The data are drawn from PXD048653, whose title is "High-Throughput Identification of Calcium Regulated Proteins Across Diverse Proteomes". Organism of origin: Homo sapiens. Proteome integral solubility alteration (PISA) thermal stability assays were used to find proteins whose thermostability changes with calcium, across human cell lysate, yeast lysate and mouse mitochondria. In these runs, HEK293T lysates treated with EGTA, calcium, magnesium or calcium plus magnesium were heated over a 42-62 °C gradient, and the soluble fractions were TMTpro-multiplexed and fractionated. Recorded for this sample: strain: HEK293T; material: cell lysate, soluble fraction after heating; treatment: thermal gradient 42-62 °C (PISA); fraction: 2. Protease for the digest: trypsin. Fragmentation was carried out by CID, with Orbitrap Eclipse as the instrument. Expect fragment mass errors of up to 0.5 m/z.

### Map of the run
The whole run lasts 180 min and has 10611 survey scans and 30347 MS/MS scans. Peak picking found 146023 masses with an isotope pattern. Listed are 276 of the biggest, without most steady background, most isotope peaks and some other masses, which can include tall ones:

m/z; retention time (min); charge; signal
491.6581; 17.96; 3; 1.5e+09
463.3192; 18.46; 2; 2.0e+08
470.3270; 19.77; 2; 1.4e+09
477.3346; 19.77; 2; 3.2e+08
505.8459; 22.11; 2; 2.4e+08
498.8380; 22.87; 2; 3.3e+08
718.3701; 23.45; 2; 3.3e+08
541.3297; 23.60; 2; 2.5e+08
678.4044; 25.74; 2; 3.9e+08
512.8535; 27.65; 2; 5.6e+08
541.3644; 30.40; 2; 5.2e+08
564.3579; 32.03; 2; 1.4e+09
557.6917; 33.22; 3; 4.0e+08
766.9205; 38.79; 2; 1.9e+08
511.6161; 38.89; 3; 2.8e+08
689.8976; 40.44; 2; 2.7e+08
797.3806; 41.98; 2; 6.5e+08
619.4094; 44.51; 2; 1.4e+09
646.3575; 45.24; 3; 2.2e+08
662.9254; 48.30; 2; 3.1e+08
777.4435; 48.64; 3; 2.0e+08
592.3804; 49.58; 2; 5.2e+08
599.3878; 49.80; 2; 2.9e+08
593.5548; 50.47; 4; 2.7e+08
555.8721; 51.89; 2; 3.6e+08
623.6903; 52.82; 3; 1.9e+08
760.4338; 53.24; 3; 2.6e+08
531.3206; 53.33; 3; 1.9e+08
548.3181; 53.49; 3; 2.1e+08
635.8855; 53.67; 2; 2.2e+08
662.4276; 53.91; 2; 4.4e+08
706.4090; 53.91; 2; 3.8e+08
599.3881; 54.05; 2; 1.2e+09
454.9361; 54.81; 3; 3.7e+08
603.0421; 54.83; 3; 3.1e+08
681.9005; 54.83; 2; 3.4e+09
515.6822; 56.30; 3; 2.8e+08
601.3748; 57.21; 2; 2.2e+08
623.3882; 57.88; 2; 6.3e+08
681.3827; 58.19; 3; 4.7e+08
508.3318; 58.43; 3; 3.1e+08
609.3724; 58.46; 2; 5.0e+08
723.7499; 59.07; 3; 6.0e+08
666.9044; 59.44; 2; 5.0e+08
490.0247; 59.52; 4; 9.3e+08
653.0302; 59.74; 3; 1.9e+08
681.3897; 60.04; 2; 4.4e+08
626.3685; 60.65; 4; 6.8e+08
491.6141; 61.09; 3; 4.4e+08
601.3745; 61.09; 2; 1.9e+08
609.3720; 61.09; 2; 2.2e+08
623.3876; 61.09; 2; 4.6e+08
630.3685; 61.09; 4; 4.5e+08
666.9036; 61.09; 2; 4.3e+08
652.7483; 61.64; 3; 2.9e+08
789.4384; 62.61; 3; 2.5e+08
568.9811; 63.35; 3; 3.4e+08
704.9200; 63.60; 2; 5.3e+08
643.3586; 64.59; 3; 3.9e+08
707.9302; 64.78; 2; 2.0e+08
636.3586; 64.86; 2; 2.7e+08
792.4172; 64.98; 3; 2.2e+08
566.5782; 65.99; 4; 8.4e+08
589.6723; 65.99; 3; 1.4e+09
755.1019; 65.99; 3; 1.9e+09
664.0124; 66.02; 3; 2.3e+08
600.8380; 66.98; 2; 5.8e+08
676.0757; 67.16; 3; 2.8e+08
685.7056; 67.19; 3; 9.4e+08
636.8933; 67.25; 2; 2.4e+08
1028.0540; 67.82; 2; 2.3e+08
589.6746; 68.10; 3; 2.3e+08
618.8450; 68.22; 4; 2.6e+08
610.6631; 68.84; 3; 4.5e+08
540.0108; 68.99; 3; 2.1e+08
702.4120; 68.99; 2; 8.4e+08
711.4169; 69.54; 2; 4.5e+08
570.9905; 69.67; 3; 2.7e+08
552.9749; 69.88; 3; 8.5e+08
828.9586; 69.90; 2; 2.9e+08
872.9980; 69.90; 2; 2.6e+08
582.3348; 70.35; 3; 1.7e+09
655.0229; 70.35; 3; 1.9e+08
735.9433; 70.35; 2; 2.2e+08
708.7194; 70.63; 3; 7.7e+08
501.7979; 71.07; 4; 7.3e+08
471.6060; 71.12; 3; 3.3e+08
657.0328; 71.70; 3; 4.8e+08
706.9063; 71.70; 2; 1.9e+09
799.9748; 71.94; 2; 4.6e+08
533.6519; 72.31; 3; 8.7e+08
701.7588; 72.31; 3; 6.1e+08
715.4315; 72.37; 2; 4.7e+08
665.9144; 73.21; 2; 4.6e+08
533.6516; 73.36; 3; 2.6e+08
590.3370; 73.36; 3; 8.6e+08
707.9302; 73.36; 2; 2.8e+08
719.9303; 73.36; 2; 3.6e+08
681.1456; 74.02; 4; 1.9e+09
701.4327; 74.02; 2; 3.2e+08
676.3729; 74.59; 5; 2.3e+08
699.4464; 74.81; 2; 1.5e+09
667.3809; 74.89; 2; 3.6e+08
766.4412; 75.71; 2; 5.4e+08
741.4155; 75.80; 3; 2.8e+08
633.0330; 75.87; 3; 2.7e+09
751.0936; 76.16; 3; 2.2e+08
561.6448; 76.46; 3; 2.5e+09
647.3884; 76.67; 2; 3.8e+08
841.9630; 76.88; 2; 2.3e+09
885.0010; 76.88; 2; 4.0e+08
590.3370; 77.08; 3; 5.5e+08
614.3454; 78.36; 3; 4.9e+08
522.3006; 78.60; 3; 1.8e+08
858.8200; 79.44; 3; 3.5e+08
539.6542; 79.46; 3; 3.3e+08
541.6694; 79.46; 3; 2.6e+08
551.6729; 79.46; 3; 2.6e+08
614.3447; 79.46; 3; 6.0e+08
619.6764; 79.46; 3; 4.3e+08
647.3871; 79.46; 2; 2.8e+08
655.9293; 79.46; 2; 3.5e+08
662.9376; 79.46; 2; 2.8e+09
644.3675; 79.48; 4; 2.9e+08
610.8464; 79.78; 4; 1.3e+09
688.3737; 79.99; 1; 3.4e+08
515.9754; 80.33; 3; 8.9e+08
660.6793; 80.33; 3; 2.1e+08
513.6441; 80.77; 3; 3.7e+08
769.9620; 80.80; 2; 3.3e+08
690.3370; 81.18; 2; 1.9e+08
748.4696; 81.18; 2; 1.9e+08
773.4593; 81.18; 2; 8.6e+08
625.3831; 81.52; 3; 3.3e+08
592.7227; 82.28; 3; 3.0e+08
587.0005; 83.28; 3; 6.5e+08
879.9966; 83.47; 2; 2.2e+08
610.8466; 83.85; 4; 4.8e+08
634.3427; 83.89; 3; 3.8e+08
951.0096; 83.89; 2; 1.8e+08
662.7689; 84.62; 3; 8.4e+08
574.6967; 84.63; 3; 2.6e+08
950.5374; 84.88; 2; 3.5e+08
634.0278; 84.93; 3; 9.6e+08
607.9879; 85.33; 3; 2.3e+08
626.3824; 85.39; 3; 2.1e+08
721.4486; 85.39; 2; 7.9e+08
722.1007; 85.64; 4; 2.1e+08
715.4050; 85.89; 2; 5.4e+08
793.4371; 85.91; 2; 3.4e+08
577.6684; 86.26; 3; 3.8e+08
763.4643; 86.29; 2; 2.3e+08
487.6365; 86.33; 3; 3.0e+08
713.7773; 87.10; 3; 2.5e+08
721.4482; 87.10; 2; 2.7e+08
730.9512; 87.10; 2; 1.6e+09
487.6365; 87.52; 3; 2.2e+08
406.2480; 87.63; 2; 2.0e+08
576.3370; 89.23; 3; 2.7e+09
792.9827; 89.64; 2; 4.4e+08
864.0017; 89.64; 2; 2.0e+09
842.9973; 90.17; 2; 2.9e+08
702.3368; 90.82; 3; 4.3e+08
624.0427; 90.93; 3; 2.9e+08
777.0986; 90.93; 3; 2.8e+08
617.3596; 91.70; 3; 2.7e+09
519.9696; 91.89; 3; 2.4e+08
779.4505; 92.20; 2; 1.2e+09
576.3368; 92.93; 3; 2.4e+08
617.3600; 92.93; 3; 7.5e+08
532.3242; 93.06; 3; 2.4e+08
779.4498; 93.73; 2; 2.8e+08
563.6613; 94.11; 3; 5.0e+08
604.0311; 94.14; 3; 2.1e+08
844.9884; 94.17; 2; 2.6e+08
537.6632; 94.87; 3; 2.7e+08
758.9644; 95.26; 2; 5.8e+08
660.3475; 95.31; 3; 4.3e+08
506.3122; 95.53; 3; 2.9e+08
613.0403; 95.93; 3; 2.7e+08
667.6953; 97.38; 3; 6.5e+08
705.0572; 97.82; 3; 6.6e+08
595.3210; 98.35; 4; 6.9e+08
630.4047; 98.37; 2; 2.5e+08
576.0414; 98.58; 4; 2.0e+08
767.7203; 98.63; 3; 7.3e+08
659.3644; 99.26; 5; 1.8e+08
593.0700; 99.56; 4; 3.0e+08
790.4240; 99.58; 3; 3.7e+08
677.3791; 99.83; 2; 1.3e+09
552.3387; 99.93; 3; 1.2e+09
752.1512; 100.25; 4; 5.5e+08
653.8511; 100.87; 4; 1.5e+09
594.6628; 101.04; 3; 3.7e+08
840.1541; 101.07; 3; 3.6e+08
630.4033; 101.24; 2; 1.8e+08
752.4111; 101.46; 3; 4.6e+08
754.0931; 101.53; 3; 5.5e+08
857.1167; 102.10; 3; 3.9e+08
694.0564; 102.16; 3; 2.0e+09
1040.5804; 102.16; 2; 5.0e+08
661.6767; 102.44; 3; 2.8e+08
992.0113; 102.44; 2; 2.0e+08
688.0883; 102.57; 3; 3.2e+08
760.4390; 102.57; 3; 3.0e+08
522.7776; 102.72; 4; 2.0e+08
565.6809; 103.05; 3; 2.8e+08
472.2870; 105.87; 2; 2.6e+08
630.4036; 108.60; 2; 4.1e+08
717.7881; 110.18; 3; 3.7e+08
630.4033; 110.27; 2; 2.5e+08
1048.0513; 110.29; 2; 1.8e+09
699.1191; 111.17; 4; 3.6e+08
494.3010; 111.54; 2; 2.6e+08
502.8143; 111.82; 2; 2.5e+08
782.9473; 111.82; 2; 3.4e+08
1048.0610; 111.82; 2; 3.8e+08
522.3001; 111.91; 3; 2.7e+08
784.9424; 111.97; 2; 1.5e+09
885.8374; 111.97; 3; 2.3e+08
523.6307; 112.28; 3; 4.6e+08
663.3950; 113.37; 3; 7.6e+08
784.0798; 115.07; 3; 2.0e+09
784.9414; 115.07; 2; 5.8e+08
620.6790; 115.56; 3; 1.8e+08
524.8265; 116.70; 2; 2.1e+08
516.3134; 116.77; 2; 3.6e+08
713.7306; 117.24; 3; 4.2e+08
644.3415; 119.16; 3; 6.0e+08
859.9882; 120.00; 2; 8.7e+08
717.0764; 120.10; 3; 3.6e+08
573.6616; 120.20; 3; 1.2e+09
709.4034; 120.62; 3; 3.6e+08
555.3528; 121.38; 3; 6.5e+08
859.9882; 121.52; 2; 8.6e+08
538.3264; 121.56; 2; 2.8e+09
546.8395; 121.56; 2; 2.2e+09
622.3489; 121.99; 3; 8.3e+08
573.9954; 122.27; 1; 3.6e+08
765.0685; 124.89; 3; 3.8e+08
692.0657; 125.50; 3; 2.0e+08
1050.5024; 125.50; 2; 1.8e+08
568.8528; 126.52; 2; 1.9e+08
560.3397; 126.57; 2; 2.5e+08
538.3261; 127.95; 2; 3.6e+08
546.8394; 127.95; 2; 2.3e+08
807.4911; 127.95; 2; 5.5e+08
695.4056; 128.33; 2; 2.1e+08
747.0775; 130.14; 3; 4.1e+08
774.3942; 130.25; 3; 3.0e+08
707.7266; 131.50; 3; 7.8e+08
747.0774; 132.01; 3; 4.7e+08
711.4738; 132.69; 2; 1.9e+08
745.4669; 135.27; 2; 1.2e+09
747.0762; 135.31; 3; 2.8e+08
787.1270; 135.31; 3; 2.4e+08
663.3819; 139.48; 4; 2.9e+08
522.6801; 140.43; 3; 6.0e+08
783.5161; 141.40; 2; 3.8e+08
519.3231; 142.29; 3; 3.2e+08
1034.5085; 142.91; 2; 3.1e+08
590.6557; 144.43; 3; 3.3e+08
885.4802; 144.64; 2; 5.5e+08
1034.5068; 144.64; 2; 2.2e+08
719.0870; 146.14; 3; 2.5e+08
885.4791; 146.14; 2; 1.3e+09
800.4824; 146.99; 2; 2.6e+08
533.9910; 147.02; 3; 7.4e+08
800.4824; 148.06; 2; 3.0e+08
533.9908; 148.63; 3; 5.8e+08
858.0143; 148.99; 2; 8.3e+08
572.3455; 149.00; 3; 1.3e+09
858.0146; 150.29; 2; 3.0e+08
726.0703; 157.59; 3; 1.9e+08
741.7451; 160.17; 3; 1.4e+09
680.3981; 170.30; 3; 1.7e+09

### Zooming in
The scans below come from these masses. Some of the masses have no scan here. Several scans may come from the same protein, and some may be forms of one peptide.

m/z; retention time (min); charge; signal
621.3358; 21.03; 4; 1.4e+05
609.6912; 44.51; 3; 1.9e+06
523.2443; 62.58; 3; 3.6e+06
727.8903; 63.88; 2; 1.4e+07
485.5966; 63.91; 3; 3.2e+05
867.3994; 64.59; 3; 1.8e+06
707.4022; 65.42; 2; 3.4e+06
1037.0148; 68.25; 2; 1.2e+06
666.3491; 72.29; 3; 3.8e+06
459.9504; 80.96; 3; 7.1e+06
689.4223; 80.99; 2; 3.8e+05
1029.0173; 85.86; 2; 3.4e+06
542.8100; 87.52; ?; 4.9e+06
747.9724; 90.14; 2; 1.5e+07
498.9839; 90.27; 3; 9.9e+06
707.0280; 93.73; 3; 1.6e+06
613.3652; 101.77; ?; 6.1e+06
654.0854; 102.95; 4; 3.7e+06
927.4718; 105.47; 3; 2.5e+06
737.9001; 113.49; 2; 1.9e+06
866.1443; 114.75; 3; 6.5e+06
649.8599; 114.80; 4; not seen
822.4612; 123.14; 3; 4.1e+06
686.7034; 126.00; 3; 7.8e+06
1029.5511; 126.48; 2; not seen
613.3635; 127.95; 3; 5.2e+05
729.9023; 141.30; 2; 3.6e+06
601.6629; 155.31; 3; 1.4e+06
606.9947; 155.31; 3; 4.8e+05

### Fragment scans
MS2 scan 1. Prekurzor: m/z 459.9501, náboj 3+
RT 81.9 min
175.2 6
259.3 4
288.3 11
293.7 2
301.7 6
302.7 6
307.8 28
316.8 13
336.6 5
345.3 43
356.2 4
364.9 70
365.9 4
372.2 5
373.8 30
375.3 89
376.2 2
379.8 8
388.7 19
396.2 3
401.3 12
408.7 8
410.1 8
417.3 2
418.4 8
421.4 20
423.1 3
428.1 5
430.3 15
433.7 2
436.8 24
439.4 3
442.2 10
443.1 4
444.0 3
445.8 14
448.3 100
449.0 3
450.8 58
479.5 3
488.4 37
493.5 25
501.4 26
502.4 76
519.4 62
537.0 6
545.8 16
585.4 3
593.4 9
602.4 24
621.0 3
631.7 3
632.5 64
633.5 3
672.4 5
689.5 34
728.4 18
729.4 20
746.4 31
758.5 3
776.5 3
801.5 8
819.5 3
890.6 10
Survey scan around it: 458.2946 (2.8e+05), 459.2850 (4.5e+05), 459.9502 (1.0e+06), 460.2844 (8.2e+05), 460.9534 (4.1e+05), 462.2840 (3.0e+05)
Best hit: [TMTpro]-LTIGSNLSIR - firm
Source protein: X-ray repair cross-complementing protein 5 (XRCC5, P13010)
Interpreted peaks: 175.2 is y1; 288.3 is y2; 301.7 is y5^2; 316.8 is b3^2; 345.3 is y6^2; 373.8 is y7^2; 375.3 is y3; 376.2 is y3 13C; 379.8 is b5-18^2; 388.7 is b5^2; 418.4 is b1; 421.4 is y8-18^2; 430.3 is y8^2; 436.8 is b6-18^2; 445.8 is b6^2; 488.4 is y4; 493.5 is b7-18^2; 501.4 is b2-18; 502.4 is b7^2; 519.4 is b2; 545.8 is b8^2; 585.4 is y5-17; 593.4 is b9-18^2; 602.4 is y5; 632.5 is b3; 633.5 is b3 13C; 689.5 is y6 or b4; 728.4 is y7-18; 729.4 is y7-17; 746.4 is y7; 758.5 is b5-18; 776.5 is b5; 890.6 is b6

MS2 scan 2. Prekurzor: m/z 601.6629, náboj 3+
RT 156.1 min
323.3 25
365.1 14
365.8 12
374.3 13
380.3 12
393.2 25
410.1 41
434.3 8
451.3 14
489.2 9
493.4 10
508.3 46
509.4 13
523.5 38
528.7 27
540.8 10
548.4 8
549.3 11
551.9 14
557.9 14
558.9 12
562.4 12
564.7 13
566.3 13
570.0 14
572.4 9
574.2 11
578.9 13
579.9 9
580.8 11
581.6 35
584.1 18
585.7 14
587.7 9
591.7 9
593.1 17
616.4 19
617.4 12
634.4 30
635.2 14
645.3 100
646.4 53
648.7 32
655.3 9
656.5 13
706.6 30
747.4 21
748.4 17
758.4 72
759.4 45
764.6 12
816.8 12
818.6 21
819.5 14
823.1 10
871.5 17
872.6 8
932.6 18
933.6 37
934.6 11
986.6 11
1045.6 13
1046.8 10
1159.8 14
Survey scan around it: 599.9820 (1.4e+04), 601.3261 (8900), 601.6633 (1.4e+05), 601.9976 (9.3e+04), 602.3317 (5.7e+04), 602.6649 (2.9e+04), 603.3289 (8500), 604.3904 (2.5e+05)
Best hit: [TMTpro]-ELSLANLIHDMSR - firm
Source protein: Isoform 2 of HBS1-like protein (HBS1L, Q9Y450-2)
Interpreted peaks: 393.2 is y3; 434.3 is b1; 493.4 is y8^2; 508.3 is y4; 509.4 is y4 13C; 523.5 is b7^2; 616.4 is b3-18; 634.4 is b3; 635.2 is b3 13C; 645.3 is y5; 646.4 is y5 13C; 648.7 is b9^2; 747.4 is b4; 758.4 is y6; 759.4 is y6 13C; 818.6 is b5; 819.5 is b5 13C; 871.5 is y7; 872.6 is y7 13C; 932.6 is b6; 1045.6 is b7; 1046.8 is b7 13C

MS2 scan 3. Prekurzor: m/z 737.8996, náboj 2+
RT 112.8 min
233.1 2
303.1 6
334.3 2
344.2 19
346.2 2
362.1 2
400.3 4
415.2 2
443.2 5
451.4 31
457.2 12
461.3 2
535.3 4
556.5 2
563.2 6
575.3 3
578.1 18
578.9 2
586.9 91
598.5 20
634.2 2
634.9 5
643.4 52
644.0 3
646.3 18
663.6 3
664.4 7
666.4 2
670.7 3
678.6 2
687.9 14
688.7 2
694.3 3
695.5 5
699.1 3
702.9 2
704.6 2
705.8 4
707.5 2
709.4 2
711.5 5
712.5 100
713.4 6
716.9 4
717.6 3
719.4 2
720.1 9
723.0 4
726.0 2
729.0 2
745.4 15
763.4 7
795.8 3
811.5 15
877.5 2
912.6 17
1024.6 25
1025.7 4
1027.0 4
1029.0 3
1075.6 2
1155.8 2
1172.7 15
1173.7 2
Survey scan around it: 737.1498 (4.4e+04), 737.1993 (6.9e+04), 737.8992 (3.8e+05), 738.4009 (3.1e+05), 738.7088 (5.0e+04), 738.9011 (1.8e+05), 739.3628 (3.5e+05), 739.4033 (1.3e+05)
Best hit: [Acetyl]-M[Oxidation]LPYTVNFK[TMTpro] - firm
Source protein: WD repeat-containing protein 11 (WDR11, Q9BZH6)
Interpreted peaks: 303.1 is b2; 400.3 is b3; 451.4 is y1; 457.2 is y5^2; 535.3 is a4; 563.2 is b4; 578.1 is y7-18^2; 586.9 is y7^2; 598.5 is y2; 643.4 is y8^2; 646.3 is b5-18; 664.4 is b5; 695.5 is y3-17; 712.5 is y3; 713.4 is y3 13C; 729.0 is precursor-18^2; 745.4 is b6-18; 763.4 is b6; 811.5 is y4; 877.5 is b7; 912.6 is y5; 1024.6 is b8; 1025.7 is b8 13C; 1075.6 is y6; 1172.7 is y7; 1173.7 is y7 13C

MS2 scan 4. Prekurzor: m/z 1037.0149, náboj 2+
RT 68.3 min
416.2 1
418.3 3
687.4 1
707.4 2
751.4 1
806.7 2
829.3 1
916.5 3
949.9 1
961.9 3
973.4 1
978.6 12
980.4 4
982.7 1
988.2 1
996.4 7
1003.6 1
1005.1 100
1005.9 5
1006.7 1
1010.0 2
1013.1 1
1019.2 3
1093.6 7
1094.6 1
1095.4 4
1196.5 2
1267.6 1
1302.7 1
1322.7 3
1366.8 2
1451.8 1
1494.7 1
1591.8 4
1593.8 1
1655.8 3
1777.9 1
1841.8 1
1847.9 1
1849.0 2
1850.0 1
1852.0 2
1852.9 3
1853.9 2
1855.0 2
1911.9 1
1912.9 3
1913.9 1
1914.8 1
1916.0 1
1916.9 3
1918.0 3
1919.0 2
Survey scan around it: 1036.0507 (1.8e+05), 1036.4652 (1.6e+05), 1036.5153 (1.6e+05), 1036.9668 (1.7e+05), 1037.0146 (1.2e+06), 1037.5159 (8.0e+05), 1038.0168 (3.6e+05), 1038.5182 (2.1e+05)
Best hit: [TMTpro]-LGM[Oxidation]ENDDTAVQYAIGR - firm
Source protein: Cleavage stimulation factor subunit 1 (CSTF1, Q05048)
Interpreted peaks: 418.3 is b1; 707.4 is y6; 978.6 is y9; 980.4 is b6; 1093.6 is y10; 1094.6 is y10 13C; 1095.4 is b7; 1322.7 is y12; 1366.8 is b10; 1655.8 is y15

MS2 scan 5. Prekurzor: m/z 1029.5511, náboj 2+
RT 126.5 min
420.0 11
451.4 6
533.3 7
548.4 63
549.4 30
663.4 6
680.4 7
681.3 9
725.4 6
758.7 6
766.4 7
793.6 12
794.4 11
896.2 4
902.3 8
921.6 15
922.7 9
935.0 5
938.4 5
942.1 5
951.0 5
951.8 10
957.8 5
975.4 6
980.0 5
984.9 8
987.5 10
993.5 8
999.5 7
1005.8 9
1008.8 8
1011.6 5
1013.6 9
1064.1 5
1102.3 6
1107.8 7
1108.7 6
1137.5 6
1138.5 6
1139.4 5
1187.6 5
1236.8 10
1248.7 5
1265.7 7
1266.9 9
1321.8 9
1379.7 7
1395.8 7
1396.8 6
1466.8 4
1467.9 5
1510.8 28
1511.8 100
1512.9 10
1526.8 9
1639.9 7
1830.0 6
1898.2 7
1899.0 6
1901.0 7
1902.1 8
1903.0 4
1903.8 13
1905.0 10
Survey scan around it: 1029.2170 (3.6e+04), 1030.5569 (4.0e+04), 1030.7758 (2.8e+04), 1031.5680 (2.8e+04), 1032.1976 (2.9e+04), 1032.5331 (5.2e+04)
Best hit: [TMTpro]-DLFIQWC[Carbamidomethyl]QDPK[TMTpro] - firm
Source protein: Cleavage and polyadenylation specificity factor subunit 2 (CPSF2, Q9P2I0)
Interpreted peaks: 420.0 is b1; 451.4 is y1; 533.3 is b2; 548.4 is y2; 549.4 is y2 13C; 663.4 is y3; 680.4 is b3; 793.6 is b4; 921.6 is b5; 922.7 is b5 13C; 951.8 is y5; 1107.8 is b6; 1108.7 is b6 13C; 1137.5 is y6; 1248.7 is y7-17; 1265.7 is y7; 1395.8 is b8; 1396.8 is b8 13C; 1510.8 is b9

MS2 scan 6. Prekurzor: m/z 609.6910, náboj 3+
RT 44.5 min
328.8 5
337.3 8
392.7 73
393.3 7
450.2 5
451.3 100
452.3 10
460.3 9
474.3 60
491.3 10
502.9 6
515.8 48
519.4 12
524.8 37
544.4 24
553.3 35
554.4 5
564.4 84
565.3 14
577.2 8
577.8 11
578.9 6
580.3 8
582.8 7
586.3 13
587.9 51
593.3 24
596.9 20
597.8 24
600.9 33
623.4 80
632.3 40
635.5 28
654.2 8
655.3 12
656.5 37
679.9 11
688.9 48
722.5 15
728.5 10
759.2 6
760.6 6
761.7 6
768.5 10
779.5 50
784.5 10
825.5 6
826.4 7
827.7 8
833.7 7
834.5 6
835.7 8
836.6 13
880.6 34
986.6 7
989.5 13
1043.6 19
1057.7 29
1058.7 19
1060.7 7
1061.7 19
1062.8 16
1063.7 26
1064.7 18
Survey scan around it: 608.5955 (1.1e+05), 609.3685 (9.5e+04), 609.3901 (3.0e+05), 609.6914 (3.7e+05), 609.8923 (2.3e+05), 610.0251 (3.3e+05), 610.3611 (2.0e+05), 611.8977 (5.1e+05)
Best hit: [TMTpro]-TLHQYTGSALK[TMTpro] - firm
Source protein: E3 ubiquitin-protein ligase UBR2 (UBR2, Q8IWV8)
Interpreted peaks: 328.8 is b3^2; 392.7 is b4^2; 451.3 is y1; 452.3 is y1 13C; 474.3 is b5^2; 491.3 is a2; 515.8 is b6-18^2; 519.4 is b2; 524.8 is b6^2; 544.4 is b7-18^2; 553.3 is b7^2; 564.4 is y2; 565.3 is y2 13C; 586.3 is y8^2; 587.9 is b8-18^2; 596.9 is b8^2; 623.4 is b9-18^2; 632.3 is b9^2; 635.5 is y3; 655.3 is y9^2; 656.5 is b3; 679.9 is b10-18^2; 688.9 is b10^2; 722.5 is y4; 779.5 is y5; 784.5 is b4; 880.6 is y6; 1043.6 is y7

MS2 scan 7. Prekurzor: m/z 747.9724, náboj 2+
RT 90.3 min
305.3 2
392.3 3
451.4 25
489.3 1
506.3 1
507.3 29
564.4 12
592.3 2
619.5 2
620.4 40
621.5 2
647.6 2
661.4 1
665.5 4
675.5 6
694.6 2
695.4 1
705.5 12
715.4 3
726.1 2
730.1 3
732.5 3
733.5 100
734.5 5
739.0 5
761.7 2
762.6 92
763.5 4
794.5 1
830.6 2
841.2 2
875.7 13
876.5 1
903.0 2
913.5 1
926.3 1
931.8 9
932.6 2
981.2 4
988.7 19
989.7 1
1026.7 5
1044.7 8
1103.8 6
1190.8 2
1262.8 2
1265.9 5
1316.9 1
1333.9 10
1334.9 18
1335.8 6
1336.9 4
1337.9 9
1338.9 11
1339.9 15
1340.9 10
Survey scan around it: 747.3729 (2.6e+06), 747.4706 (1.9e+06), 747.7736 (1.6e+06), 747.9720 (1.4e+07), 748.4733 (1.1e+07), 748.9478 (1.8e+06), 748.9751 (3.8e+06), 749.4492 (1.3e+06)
Best hit: [TMTpro]-SDLIPTIK[TMTpro] - firm
Source protein: DNA replication complex GINS protein PSF1 (GINS1, Q14691)
Interpreted peaks: 392.3 is b1; 451.4 is y1; 489.3 is b2-18; 507.3 is b2; 564.4 is y2; 620.4 is b3; 621.5 is b3 13C; 665.5 is y3; 705.5 is a4; 715.4 is b4-18; 733.5 is b4; 734.5 is b4 13C; 739.0 is precursor-18^2; 762.6 is y4; 763.5 is y4 13C; 875.7 is y5; 931.8 is b6; 932.6 is b6 13C; 988.7 is y6; 989.7 is y6 13C; 1026.7 is b7-18; 1044.7 is b7; 1103.8 is y7

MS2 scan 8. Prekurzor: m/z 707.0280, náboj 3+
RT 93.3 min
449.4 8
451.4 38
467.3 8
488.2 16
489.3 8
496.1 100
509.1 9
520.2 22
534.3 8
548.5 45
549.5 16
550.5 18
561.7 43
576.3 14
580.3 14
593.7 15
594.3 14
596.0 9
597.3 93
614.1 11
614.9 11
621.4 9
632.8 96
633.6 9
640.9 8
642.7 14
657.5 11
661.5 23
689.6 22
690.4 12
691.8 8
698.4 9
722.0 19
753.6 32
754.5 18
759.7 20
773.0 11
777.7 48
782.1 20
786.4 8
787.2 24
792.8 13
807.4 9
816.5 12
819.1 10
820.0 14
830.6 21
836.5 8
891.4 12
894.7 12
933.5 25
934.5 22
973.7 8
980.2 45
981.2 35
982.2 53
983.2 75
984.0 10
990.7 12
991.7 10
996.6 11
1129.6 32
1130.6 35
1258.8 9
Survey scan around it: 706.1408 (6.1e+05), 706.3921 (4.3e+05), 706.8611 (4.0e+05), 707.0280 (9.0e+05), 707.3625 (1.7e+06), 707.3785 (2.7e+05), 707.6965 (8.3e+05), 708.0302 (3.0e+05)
Best hit: [TMTpro]-SGRYEAAFPFLSPC[Carbamidomethyl]GR - good
Source protein: UPF0598 protein C8orf82 (C8orf82, Q6P1X6)
Interpreted peaks: 449.4 is b2 or b5^2; 467.3 is y8^2; 576.3 is y5 or y10^2; 593.7 is b8^2; 642.7 is b9^2; 836.5 is y7; 933.5 is y8

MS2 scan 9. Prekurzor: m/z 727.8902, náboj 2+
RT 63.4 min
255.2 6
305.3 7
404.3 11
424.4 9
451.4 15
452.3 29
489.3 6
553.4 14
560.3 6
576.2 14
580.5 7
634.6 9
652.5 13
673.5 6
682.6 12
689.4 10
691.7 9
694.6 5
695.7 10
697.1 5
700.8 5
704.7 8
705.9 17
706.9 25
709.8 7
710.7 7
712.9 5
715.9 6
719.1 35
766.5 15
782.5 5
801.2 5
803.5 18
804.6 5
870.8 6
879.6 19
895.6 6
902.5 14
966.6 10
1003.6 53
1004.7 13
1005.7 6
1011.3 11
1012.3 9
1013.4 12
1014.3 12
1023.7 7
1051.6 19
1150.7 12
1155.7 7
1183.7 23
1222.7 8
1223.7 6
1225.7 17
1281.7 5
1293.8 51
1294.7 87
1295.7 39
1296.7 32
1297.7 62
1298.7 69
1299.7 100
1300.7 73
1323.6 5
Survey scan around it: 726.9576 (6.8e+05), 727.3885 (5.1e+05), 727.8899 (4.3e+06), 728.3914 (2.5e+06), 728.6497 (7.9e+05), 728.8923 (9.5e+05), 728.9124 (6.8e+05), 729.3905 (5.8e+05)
Best hit: [TMTpro]-FTVNLSGC[Carbamidomethyl]PR - firm
Source protein: Mini-chromosome maintenance complex-binding protein (MCMBP, Q9BTE3)
Interpreted peaks: 255.2 is y2-17; 424.4 is a1; 452.3 is b1; 489.3 is y4; 553.4 is b2; 576.2 is y5; 634.6 is b3-18; 652.5 is b3; 689.4 is y6; 719.1 is precursor-18^2; 766.5 is b4; 803.5 is y7; 804.6 is y7 13C; 879.6 is b5; 902.5 is y8; 966.6 is b6; 1003.6 is y9; 1004.7 is y9 13C; 1023.7 is b7; 1155.7 is a8; 1183.7 is b8

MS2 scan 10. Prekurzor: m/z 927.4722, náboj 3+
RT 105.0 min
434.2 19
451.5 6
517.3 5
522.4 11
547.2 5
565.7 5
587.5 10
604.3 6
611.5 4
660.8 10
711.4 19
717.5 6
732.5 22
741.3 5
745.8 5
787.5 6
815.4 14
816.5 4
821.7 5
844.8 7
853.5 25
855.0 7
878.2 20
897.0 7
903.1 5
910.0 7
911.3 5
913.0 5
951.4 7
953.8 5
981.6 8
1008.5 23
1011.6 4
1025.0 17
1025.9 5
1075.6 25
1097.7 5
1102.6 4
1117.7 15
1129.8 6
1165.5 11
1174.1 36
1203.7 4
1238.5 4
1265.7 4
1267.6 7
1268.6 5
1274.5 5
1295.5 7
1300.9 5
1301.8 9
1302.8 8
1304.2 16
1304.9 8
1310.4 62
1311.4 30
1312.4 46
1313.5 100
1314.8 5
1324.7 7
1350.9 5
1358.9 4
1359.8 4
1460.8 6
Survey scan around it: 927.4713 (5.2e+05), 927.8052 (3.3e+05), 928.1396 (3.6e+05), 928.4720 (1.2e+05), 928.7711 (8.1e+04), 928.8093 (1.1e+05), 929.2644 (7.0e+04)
Best hit: unidentified

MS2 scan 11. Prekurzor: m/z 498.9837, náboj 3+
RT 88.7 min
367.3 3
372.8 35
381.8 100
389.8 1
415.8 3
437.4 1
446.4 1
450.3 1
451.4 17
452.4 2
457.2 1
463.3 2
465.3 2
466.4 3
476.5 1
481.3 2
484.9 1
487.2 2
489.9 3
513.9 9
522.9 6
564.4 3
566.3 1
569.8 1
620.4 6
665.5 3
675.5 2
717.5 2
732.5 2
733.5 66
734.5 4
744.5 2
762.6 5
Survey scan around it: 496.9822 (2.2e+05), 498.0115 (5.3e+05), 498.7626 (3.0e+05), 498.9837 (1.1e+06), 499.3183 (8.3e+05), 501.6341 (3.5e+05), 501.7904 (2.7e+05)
Same neutral mass as scan 7, in a different charge state, but 2 min earlier. Shared peaks include that scan's b3, b4, y1, y2, y3 and y4.
Best hit: [TMTpro]-SDLIPTIK[TMTpro] - firm
Source protein: DNA replication complex GINS protein PSF1 (GINS1, Q14691)
Interpreted peaks: 367.3 is b4^2; 372.8 is y4-18^2; 381.8 is y4^2; 415.8 is b5^2; 451.4 is y1; 452.4 is y1 13C; 466.4 is b6^2; 513.9 is b7-18^2; 522.9 is b7^2; 564.4 is y2; 620.4 is b3; 665.5 is y3; 733.5 is b4; 734.5 is b4 13C; 744.5 is y4-18; 762.6 is y4

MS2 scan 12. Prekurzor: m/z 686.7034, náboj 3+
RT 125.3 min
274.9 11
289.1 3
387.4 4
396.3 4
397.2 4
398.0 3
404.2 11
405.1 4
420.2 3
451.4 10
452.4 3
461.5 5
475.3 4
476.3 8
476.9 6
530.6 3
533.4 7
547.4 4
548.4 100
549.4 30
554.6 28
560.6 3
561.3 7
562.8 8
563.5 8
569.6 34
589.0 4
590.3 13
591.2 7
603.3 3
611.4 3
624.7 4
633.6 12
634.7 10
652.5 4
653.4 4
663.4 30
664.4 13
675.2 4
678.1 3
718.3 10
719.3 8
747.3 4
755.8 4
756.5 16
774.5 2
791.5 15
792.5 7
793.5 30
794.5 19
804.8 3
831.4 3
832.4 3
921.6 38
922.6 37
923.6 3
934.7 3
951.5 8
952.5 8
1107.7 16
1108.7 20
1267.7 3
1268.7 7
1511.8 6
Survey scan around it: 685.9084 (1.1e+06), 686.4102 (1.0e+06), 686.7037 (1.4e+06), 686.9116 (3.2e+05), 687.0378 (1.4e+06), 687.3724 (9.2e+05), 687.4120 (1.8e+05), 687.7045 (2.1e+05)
The same neutral mass as scan 5, at another charge. Recurring here: that scan's b2, b4, b5, b6, y1, y2, y3 and y5.
Best hit: [TMTpro]-DLFIQWC[Carbamidomethyl]QDPK[TMTpro] - firm
Source protein: Cleavage and polyadenylation specificity factor subunit 2 (CPSF2, Q9P2I0)
Interpreted peaks: 274.9 is y2^2; 396.3 is y4^2; 420.2 is b1; 451.4 is y1; 461.5 is b5^2; 476.3 is y5^2; 533.4 is b2; 548.4 is y2; 549.4 is y2 13C; 554.6 is b6^2; 569.6 is y6^2; 633.6 is y7^2; 652.5 is a3; 663.4 is y3; 664.4 is y3 13C; 755.8 is b9^2; 774.5 is y4-17; 791.5 is y4; 792.5 is y4 13C; 793.5 is b4; 794.5 is b4 13C; 921.6 is b5; 951.5 is y5; 1107.7 is b6; 1267.7 is b7

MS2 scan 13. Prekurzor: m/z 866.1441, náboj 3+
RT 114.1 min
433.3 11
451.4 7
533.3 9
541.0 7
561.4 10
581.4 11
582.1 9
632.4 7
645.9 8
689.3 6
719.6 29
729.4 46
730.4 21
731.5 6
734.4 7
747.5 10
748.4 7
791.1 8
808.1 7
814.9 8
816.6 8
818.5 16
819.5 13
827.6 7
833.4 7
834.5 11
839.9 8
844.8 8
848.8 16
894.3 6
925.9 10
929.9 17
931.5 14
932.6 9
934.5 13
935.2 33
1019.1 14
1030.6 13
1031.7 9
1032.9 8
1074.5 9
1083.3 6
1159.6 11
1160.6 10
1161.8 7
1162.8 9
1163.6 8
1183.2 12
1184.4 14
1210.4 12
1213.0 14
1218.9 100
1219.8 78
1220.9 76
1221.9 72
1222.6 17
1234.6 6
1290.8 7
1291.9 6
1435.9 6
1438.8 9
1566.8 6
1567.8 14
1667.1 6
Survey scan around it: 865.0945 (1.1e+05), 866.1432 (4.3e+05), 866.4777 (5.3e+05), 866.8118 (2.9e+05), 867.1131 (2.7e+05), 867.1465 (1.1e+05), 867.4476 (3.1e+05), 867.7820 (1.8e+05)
Best hit: [TMTpro]-QQWALVEFEK[TMTpro]PVTC[Carbamidomethyl]PR - firm
Source protein: Selenocysteine-specific elongation factor (EEFSEC, P57772)
Interpreted peaks: 433.3 is b1; 533.3 is y4; 561.4 is b2; 581.4 is y7^2; 632.4 is y5; 645.9 is y8^2; 719.6 is y9^2; 729.4 is y6; 747.5 is b3; 818.5 is b4; 833.4 is y11^2; 931.5 is b5; 932.6 is b5 13C; 934.5 is b10^2; 1030.6 is b6; 1031.7 is b6 13C; 1083.3 is b13^2; 1159.6 is b7; 1290.8 is y8; 1291.9 is y8 13C; 1435.9 is b9; 1566.8 is y10

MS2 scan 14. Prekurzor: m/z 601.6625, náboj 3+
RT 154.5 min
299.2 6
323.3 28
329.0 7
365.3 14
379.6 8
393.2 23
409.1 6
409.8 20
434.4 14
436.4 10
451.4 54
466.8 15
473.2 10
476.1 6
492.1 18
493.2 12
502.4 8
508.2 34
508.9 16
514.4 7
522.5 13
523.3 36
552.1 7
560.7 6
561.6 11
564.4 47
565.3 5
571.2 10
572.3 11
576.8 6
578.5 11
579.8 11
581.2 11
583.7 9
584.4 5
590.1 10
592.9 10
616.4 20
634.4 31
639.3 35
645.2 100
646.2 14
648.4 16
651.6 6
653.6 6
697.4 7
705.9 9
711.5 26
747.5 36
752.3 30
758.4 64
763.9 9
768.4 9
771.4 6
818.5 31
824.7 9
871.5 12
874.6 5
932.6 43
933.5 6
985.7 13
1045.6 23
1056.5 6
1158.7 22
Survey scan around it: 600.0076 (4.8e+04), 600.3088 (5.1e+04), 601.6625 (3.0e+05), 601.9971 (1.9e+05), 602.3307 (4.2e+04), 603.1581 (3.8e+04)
The same precursor as scan 2, but 2 min earlier. The peaks in common include that scan's b7, b7^2, b9^2, y3, y4, y5, y6 and y7.
Best hit: [TMTpro]-ELSLANLIHDMSR - firm
Source protein: Isoform 2 of HBS1-like protein (HBS1L, Q9Y450-2)
Interpreted peaks: 323.3 is y5^2 or y8-18^3; 379.6 is y6^2; 393.2 is y3; 434.4 is b1; 436.4 is y7^2; 466.8 is b6^2; 508.2 is y4; 514.4 is b7-18^2; 523.3 is b7^2; 616.4 is b3-18; 634.4 is b3; 645.2 is y5; 646.2 is y5 13C; 648.4 is b9^2; 705.9 is b10^2; 747.5 is b4; 758.4 is y6; 771.4 is b11^2; 818.5 is b5; 871.5 is y7; 932.6 is b6; 933.5 is b6 13C; 1045.6 is b7; 1056.5 is y9; 1158.7 is b8

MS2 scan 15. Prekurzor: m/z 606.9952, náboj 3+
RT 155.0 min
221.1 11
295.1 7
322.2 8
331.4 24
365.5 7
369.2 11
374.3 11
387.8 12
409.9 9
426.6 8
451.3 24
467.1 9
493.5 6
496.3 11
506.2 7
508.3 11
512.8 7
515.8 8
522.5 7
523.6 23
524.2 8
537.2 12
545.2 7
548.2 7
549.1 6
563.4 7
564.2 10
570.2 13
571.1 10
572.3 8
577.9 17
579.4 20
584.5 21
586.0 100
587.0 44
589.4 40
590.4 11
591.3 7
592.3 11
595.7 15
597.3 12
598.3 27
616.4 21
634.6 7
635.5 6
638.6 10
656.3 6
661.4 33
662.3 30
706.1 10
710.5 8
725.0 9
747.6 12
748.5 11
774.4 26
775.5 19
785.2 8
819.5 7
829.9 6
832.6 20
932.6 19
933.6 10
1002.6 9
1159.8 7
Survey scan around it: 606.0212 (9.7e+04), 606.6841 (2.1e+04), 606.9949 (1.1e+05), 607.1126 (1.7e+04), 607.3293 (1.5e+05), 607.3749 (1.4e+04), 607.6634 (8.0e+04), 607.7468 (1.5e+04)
Compared with scan 2, the neutral mass is about 16.00 Da heavier. Recurring here: scan 2's b3, b4, b6 and b7^2. Shifted by that mass: that scan's y4 to 524.2, y5 to 661.4, y6 to 774.4.
Best hit: [TMTpro]-ELSLANLIHDM[Oxidation]SR - firm
Source protein: Isoform 2 of HBS1-like protein (HBS1L, Q9Y450-2)
Interpreted peaks: 331.4 is y5^2; 387.8 is y6^2; 467.1 is b6^2; 506.2 is y4-18; 523.6 is b7^2; 524.2 is y4; 537.2 is y9^2; 584.5 is y10-18^2; 616.4 is b3-18; 634.6 is b3; 661.4 is y5; 706.1 is b10^2; 747.6 is b4; 774.4 is y6; 932.6 is b6; 933.6 is b6 13C

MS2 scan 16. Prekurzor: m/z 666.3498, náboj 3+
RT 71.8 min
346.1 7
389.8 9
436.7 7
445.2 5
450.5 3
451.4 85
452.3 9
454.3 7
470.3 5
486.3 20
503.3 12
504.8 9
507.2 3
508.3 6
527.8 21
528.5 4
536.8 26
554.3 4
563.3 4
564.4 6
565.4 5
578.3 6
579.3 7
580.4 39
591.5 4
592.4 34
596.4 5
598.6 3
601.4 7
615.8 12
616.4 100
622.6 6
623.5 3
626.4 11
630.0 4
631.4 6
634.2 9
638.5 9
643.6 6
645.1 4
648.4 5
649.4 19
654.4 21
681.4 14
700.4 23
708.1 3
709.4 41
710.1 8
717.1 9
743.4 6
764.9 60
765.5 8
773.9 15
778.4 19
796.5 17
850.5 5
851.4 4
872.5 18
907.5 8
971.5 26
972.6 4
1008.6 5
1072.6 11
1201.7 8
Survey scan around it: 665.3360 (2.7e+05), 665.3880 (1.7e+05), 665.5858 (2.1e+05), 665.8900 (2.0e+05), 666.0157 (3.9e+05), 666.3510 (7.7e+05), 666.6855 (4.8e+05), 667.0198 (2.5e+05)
Best hit: [TMTpro]-YGAFEVTEDTEK[TMTpro] - firm
Source protein: WD repeat-containing protein 11 (WDR11, Q9BZH6)
Interpreted peaks: 451.4 is y1; 452.3 is y1 13C; 486.3 is b6^2; 504.8 is y6-18^2; 527.8 is b7-18^2; 536.8 is b7^2; 578.3 is b3-18; 580.4 is y2; 592.4 is b8-18^2; 596.4 is b3; 601.4 is b8^2; 681.4 is y3; 700.4 is b10-18^2; 709.4 is b10^2; 743.4 is b4; 764.9 is b11-18^2; 773.9 is b11^2; 778.4 is y4-18; 796.5 is y4; 872.5 is b5; 907.5 is y5-18; 971.5 is b6; 972.6 is b6 13C; 1008.6 is y6-18; 1072.6 is b7; 1201.7 is b8

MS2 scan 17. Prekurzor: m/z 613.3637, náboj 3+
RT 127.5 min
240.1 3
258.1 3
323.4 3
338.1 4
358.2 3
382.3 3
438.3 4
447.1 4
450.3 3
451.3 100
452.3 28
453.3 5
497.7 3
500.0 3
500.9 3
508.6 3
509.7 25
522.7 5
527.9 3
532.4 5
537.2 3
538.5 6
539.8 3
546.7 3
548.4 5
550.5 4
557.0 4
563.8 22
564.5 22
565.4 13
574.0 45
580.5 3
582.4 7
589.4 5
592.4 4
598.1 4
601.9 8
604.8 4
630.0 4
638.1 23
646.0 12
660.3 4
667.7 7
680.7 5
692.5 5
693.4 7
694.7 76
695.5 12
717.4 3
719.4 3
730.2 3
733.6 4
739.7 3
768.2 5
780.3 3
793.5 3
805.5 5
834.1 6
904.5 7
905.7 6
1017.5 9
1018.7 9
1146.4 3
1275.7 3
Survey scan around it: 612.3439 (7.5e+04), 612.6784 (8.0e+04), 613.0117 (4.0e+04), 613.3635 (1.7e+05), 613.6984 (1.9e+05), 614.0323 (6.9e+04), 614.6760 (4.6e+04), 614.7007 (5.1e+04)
Best hit: [TMTpro]-ILEEDLEQIK[TMTpro] - firm
Source protein: Centrosome-associated protein CEP250 (CEP250, Q9BV73)
Interpreted peaks: 451.3 is y1; 452.3 is y1 13C; 509.7 is b6^2; 564.5 is y2; 574.0 is b7^2; 638.1 is b8^2; 692.5 is y3; 694.7 is b9^2; 904.5 is b5; 1017.5 is b6

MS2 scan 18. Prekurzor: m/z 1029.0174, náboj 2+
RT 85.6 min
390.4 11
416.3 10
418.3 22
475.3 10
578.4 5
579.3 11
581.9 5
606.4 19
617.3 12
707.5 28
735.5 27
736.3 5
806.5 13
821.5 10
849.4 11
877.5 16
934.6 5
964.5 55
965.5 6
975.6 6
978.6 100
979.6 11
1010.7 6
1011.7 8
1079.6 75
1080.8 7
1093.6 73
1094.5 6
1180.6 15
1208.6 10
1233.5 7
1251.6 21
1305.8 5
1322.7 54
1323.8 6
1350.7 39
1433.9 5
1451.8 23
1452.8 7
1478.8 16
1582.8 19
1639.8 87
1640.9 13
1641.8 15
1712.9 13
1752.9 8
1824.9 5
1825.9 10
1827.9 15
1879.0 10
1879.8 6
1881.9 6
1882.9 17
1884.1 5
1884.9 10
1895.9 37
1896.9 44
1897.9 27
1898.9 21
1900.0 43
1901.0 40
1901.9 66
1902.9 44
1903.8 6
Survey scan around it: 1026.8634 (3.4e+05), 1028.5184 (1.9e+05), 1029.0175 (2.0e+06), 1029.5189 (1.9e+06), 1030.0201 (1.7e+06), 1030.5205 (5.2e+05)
Relative to scan 4, this peptide measures about 15.99 Da lighter. The peaks in common include that scan's b1, y6, y9, y10 and y12. Shifted by that mass: scan 4's b6 to 964.5, b7 to 1079.6, b10 to 1350.7, y15 to 1639.8.
Best hit: [TMTpro]-LGMENDDTAVQYAIGR - firm
Source protein: Cleavage stimulation factor subunit 1 (CSTF1, Q05048)
Interpreted peaks: 390.4 is a1; 416.3 is y4; 418.3 is b1; 475.3 is b2; 578.4 is a3; 579.3 is y5; 606.4 is b3; 707.5 is y6; 735.5 is b4; 736.3 is b4 13C; 806.5 is y7; 821.5 is a5; 849.4 is b5; 877.5 is y8; 964.5 is b6; 965.5 is b6 13C; 978.6 is y9; 979.6 is y9 13C; 1079.6 is b7; 1080.8 is b7 13C; 1093.6 is y10; 1094.5 is y10 13C; 1180.6 is b8; 1208.6 is y11; 1233.5 is b9-18; 1251.6 is b9; 1305.8 is y12-17; 1322.7 is y12; 1323.8 is y12 13C; 1350.7 is b10; 1433.9 is y13-18; 1451.8 is y13; 1452.8 is y13 13C; 1478.8 is b11; 1582.8 is y14; 1639.8 is y15; 1640.9 is y15 13C; 1641.8 is b12; 1712.9 is b13; 1825.9 is b14; 1882.9 is b15; 1884.1 is b15 13C

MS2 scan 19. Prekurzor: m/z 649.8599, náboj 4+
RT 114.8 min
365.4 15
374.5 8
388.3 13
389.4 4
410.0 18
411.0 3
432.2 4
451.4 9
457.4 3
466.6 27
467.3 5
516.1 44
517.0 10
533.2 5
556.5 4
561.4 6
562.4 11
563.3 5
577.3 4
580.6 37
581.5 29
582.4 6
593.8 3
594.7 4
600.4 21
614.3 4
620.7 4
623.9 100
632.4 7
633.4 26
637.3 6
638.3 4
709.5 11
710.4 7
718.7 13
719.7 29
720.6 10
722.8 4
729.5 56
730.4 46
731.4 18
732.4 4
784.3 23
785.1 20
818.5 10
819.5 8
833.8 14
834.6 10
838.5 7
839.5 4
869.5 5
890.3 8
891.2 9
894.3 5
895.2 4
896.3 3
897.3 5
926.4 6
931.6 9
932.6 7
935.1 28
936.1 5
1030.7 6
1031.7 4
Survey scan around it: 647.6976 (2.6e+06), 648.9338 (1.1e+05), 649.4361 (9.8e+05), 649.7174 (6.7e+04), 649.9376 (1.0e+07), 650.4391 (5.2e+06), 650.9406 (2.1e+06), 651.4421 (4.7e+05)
The same neutral mass as scan 13, at another charge. The peaks in common include that scan's b4, b5, b6, y4, y5, y6, y9^2 and y11^2.
Best hit: [TMTpro]-QQWALVEFEK[TMTpro]PVTC[Carbamidomethyl]PR - firm
Source protein: Selenocysteine-specific elongation factor (EEFSEC, P57772)
Interpreted peaks: 365.4 is y6^2; 432.2 is y3; 516.1 is y4-17 or b6^2; 533.2 is y4; 561.4 is b2; 580.6 is b7^2; 614.3 is y5-18; 632.4 is y5; 709.5 is b9-18^2; 718.7 is b9^2; 719.7 is y9^2; 729.5 is y6; 784.3 is y10^2; 818.5 is b4; 833.8 is y11^2; 890.3 is y12^2; 931.6 is b5; 1030.7 is b6; 1031.7 is b6 13C

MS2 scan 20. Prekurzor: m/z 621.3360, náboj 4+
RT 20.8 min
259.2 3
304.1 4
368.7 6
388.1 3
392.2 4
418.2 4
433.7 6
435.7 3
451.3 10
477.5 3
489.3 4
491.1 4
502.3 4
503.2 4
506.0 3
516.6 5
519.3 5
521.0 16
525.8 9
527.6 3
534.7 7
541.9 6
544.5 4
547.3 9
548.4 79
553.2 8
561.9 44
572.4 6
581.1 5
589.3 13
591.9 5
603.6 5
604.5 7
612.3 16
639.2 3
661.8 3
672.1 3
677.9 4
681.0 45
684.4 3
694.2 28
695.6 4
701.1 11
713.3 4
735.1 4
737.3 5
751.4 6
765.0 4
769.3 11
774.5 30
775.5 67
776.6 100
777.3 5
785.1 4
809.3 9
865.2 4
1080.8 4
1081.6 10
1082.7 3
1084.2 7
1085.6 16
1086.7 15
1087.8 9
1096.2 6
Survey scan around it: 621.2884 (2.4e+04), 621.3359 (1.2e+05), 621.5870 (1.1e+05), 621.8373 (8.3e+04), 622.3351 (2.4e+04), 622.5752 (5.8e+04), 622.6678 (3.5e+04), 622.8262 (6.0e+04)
Best hit: [TMTpro]-SK[TMTpro]EEYDQEEERK[TMTpro] - firm
Source protein: Cilia- and flagella-associated protein 36 (CFAP36, Q96G28)
Interpreted peaks: 392.2 is b1; 451.3 is y1; 561.9 is y6^2; 589.3 is y2-18; 681.0 is b6^2; 701.1 is y8^2; 809.3 is b8^2

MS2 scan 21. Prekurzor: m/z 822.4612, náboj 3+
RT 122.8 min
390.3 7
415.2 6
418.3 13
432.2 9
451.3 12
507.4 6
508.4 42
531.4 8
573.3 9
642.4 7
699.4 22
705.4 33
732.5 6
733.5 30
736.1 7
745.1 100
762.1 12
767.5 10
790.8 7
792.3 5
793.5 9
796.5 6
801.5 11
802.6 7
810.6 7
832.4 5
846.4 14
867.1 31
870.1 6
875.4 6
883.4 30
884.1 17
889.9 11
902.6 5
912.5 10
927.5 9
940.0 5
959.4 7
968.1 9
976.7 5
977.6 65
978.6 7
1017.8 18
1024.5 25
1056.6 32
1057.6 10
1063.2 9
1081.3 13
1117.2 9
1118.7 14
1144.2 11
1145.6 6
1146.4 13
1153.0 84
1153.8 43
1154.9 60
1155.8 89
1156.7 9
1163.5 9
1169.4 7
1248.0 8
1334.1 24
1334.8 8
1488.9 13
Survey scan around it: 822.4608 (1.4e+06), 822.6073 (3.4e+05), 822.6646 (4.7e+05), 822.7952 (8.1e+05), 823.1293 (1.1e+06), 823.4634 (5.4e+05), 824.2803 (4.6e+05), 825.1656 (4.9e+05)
Best hit: [TMTpro]-ILSDEDK[TMTpro]PLFGPLPC[Carbamidomethyl]R - firm
Source protein: E3 ubiquitin-protein ligase UBR2 (UBR2, Q8IWV8)
Interpreted peaks: 390.3 is a1; 415.2 is y3-17; 418.3 is b1; 432.2 is y3; 531.4 is b2; 642.4 is y5; 699.4 is y6; 705.4 is b7^2; 733.5 is b4; 736.1 is y10-18^2; 745.1 is y10^2; 793.5 is y11-18^2; 801.5 is b9-18^2; 810.6 is b9^2; 846.4 is y7; 867.1 is y12^2; 884.1 is b10^2; 912.5 is b11^2; 968.1 is y14^2; 977.6 is b6; 978.6 is b6 13C; 1017.8 is b13^2; 1024.5 is y15^2; 1056.6 is y9; 1057.6 is y9 13C; 1146.4 is b15^2; 1488.9 is y10

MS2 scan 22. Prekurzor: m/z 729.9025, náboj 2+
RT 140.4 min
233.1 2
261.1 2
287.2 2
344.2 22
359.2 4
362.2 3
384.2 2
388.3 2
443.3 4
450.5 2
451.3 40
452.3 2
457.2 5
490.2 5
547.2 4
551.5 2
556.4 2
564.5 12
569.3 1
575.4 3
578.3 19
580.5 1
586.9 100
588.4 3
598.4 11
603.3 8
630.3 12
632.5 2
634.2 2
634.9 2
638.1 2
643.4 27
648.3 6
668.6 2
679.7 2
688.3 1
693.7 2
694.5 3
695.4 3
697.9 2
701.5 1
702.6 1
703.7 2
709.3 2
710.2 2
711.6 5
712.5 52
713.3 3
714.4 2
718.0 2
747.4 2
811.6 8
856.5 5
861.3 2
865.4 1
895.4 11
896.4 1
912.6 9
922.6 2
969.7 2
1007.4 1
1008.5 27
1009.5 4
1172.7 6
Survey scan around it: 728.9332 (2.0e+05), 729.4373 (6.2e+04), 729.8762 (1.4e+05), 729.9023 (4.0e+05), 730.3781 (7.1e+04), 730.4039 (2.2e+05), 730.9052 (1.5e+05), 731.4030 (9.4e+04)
Against scan 3, this peptide measures about 15.99 Da lighter. The peaks in common include that scan's y1, y2, y3, y4, y5, y7, y7^2 and y8^2. Moved by the same mass: scan 3's b4 to 547.2, b5 to 648.3, b6 to 747.4, b8 to 1008.5.
Best hit: [Acetyl]-MLPYTVNFK[TMTpro] - firm
Source protein: WD repeat-containing protein 11 (WDR11, Q9BZH6)
Interpreted peaks: 451.3 is y1; 452.3 is y1 13C; 547.2 is b4; 586.9 is y7^2; 598.4 is y2; 630.3 is b5-18; 643.4 is y8^2; 648.3 is b5; 694.5 is y3-18; 695.4 is y3-17; 712.5 is y3; 713.3 is y3 13C; 747.4 is b6; 811.6 is y4; 912.6 is y5; 1008.5 is b8; 1009.5 is b8 13C; 1172.7 is y7

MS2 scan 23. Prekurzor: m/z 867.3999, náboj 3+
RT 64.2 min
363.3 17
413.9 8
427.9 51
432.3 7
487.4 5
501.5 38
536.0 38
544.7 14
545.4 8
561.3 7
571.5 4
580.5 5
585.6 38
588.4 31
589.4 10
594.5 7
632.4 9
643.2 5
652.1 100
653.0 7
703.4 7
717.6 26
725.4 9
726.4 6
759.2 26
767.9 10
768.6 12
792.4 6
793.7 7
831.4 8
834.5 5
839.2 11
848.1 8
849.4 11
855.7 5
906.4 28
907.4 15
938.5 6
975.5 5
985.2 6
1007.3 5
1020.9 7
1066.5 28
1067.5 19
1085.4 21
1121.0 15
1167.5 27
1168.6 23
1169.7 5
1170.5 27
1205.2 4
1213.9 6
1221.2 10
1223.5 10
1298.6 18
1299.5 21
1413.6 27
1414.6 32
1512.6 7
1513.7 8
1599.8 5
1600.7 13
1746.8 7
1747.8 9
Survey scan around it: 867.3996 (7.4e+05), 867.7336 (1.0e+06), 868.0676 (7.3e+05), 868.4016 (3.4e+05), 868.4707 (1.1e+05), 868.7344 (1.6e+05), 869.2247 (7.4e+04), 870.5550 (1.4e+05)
Best hit: [Acetyl]-P[Oxidation]K[TMTpro]HEFSVDMTC[Carbamidomethyl]GGC[Carbamidomethyl]AEAVSR - fair; alternatively [Acetyl]-PK[TMTpro]H[Oxidation]EFSVDMTC[Carbamidomethyl]GGC[Carbamidomethyl]AEAVSR - speculative
Source protein: Copper transport protein ATOX1 (ATOX1, O00244)
Interpreted peaks (best match): 363.3 is b3^2; 427.9 is b4^2; 432.3 is y4; 501.5 is b5^2; 536.0 is b6-18^2; 544.7 is b6^2; 561.3 is y5; 571.5 is b2-17; 585.6 is b7-18^2; 588.4 is b2; 589.4 is b2 13C; 594.5 is b7^2; 632.4 is y6; 652.1 is b8^2; 717.6 is b9^2; 725.4 is b3; 759.2 is b10-18^2; 767.9 is b10^2; 792.4 is y7; 831.4 is y8-18; 848.1 is b11^2; 849.4 is y8; 906.4 is y9; 907.4 is y9 13C; 938.5 is y17^2; 985.2 is b14^2; 1066.5 is y10; 1067.5 is y10 13C; 1085.4 is b16^2; 1167.5 is y11; 1168.6 is y11 13C; 1223.5 is y19^2; 1298.6 is y12; 1413.6 is y13; 1512.6 is y14; 1599.8 is y15; 1746.8 is y16

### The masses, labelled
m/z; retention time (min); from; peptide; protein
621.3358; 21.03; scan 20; [TMTpro]-SK[TMTpro]EEYDQEEERK[TMTpro]; CFAP36
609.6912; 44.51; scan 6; [TMTpro]-TLHQYTGSALK[TMTpro]; UBR2
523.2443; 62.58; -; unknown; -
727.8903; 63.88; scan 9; [TMTpro]-FTVNLSGC[Carbamidomethyl]PR; MCMBP
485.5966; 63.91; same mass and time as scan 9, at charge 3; [TMTpro]-FTVNLSGC[Carbamidomethyl]PR; MCMBP
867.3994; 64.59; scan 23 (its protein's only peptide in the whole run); [Acetyl]-P[Oxidation]K[TMTpro]HEFSVDMTC[Carbamidomethyl]GGC[Carbamidomethyl]AEAVSR (site uncertain); ATOX1 (rests on one peptide)
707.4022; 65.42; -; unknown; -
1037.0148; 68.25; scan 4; [TMTpro]-LGM[Oxidation]ENDDTAVQYAIGR; CSTF1
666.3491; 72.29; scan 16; [TMTpro]-YGAFEVTEDTEK[TMTpro]; WDR11
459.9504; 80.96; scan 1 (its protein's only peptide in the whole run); [TMTpro]-LTIGSNLSIR; XRCC5 (rests on one peptide)
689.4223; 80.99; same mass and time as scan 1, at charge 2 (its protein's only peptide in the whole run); [TMTpro]-LTIGSNLSIR; XRCC5 (rests on one peptide)
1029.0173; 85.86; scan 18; [TMTpro]-LGMENDDTAVQYAIGR; CSTF1
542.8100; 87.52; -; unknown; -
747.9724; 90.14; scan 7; [TMTpro]-SDLIPTIK[TMTpro]; GINS1
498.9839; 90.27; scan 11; [TMTpro]-SDLIPTIK[TMTpro]; GINS1
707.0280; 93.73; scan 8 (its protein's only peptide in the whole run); [TMTpro]-SGRYEAAFPFLSPC[Carbamidomethyl]GR; C8orf82 (rests on one peptide)
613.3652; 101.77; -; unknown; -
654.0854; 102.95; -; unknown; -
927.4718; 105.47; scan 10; unknown; -
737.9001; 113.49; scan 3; [Acetyl]-M[Oxidation]LPYTVNFK[TMTpro]; WDR11
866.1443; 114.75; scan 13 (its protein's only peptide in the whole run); [TMTpro]-QQWALVEFEK[TMTpro]PVTC[Carbamidomethyl]PR; EEFSEC (rests on one peptide)
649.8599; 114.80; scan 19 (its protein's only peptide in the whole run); [TMTpro]-QQWALVEFEK[TMTpro]PVTC[Carbamidomethyl]PR; EEFSEC (rests on one peptide)
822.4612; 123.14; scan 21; [TMTpro]-ILSDEDK[TMTpro]PLFGPLPC[Carbamidomethyl]R; UBR2
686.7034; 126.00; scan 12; [TMTpro]-DLFIQWC[Carbamidomethyl]QDPK[TMTpro]; CPSF2
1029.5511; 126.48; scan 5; [TMTpro]-DLFIQWC[Carbamidomethyl]QDPK[TMTpro]; CPSF2
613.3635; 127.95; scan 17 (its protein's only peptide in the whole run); [TMTpro]-ILEEDLEQIK[TMTpro]; CEP250 (rests on one peptide)
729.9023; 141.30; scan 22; [Acetyl]-MLPYTVNFK[TMTpro]; WDR11
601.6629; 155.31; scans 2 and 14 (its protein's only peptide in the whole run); [TMTpro]-ELSLANLIHDMSR; HBS1L (rests on one peptide)
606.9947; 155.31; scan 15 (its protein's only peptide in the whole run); [TMTpro]-ELSLANLIHDM[Oxidation]SR; HBS1L (rests on one peptide)

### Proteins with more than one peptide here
- Scans 3, 16 and 22: 2 peptides of WD repeat-containing protein 11 (WDR11, Q9BZH6). These scans cover residues 1-9 and 1163-1174 of its 1224 residues.
- Scans 6 and 21: 2 peptides of E3 ubiquitin-protein ligase UBR2 (UBR2, Q8IWV8). These scans cover residues 1346-1361 and 1486-1496 of its 1755 residues.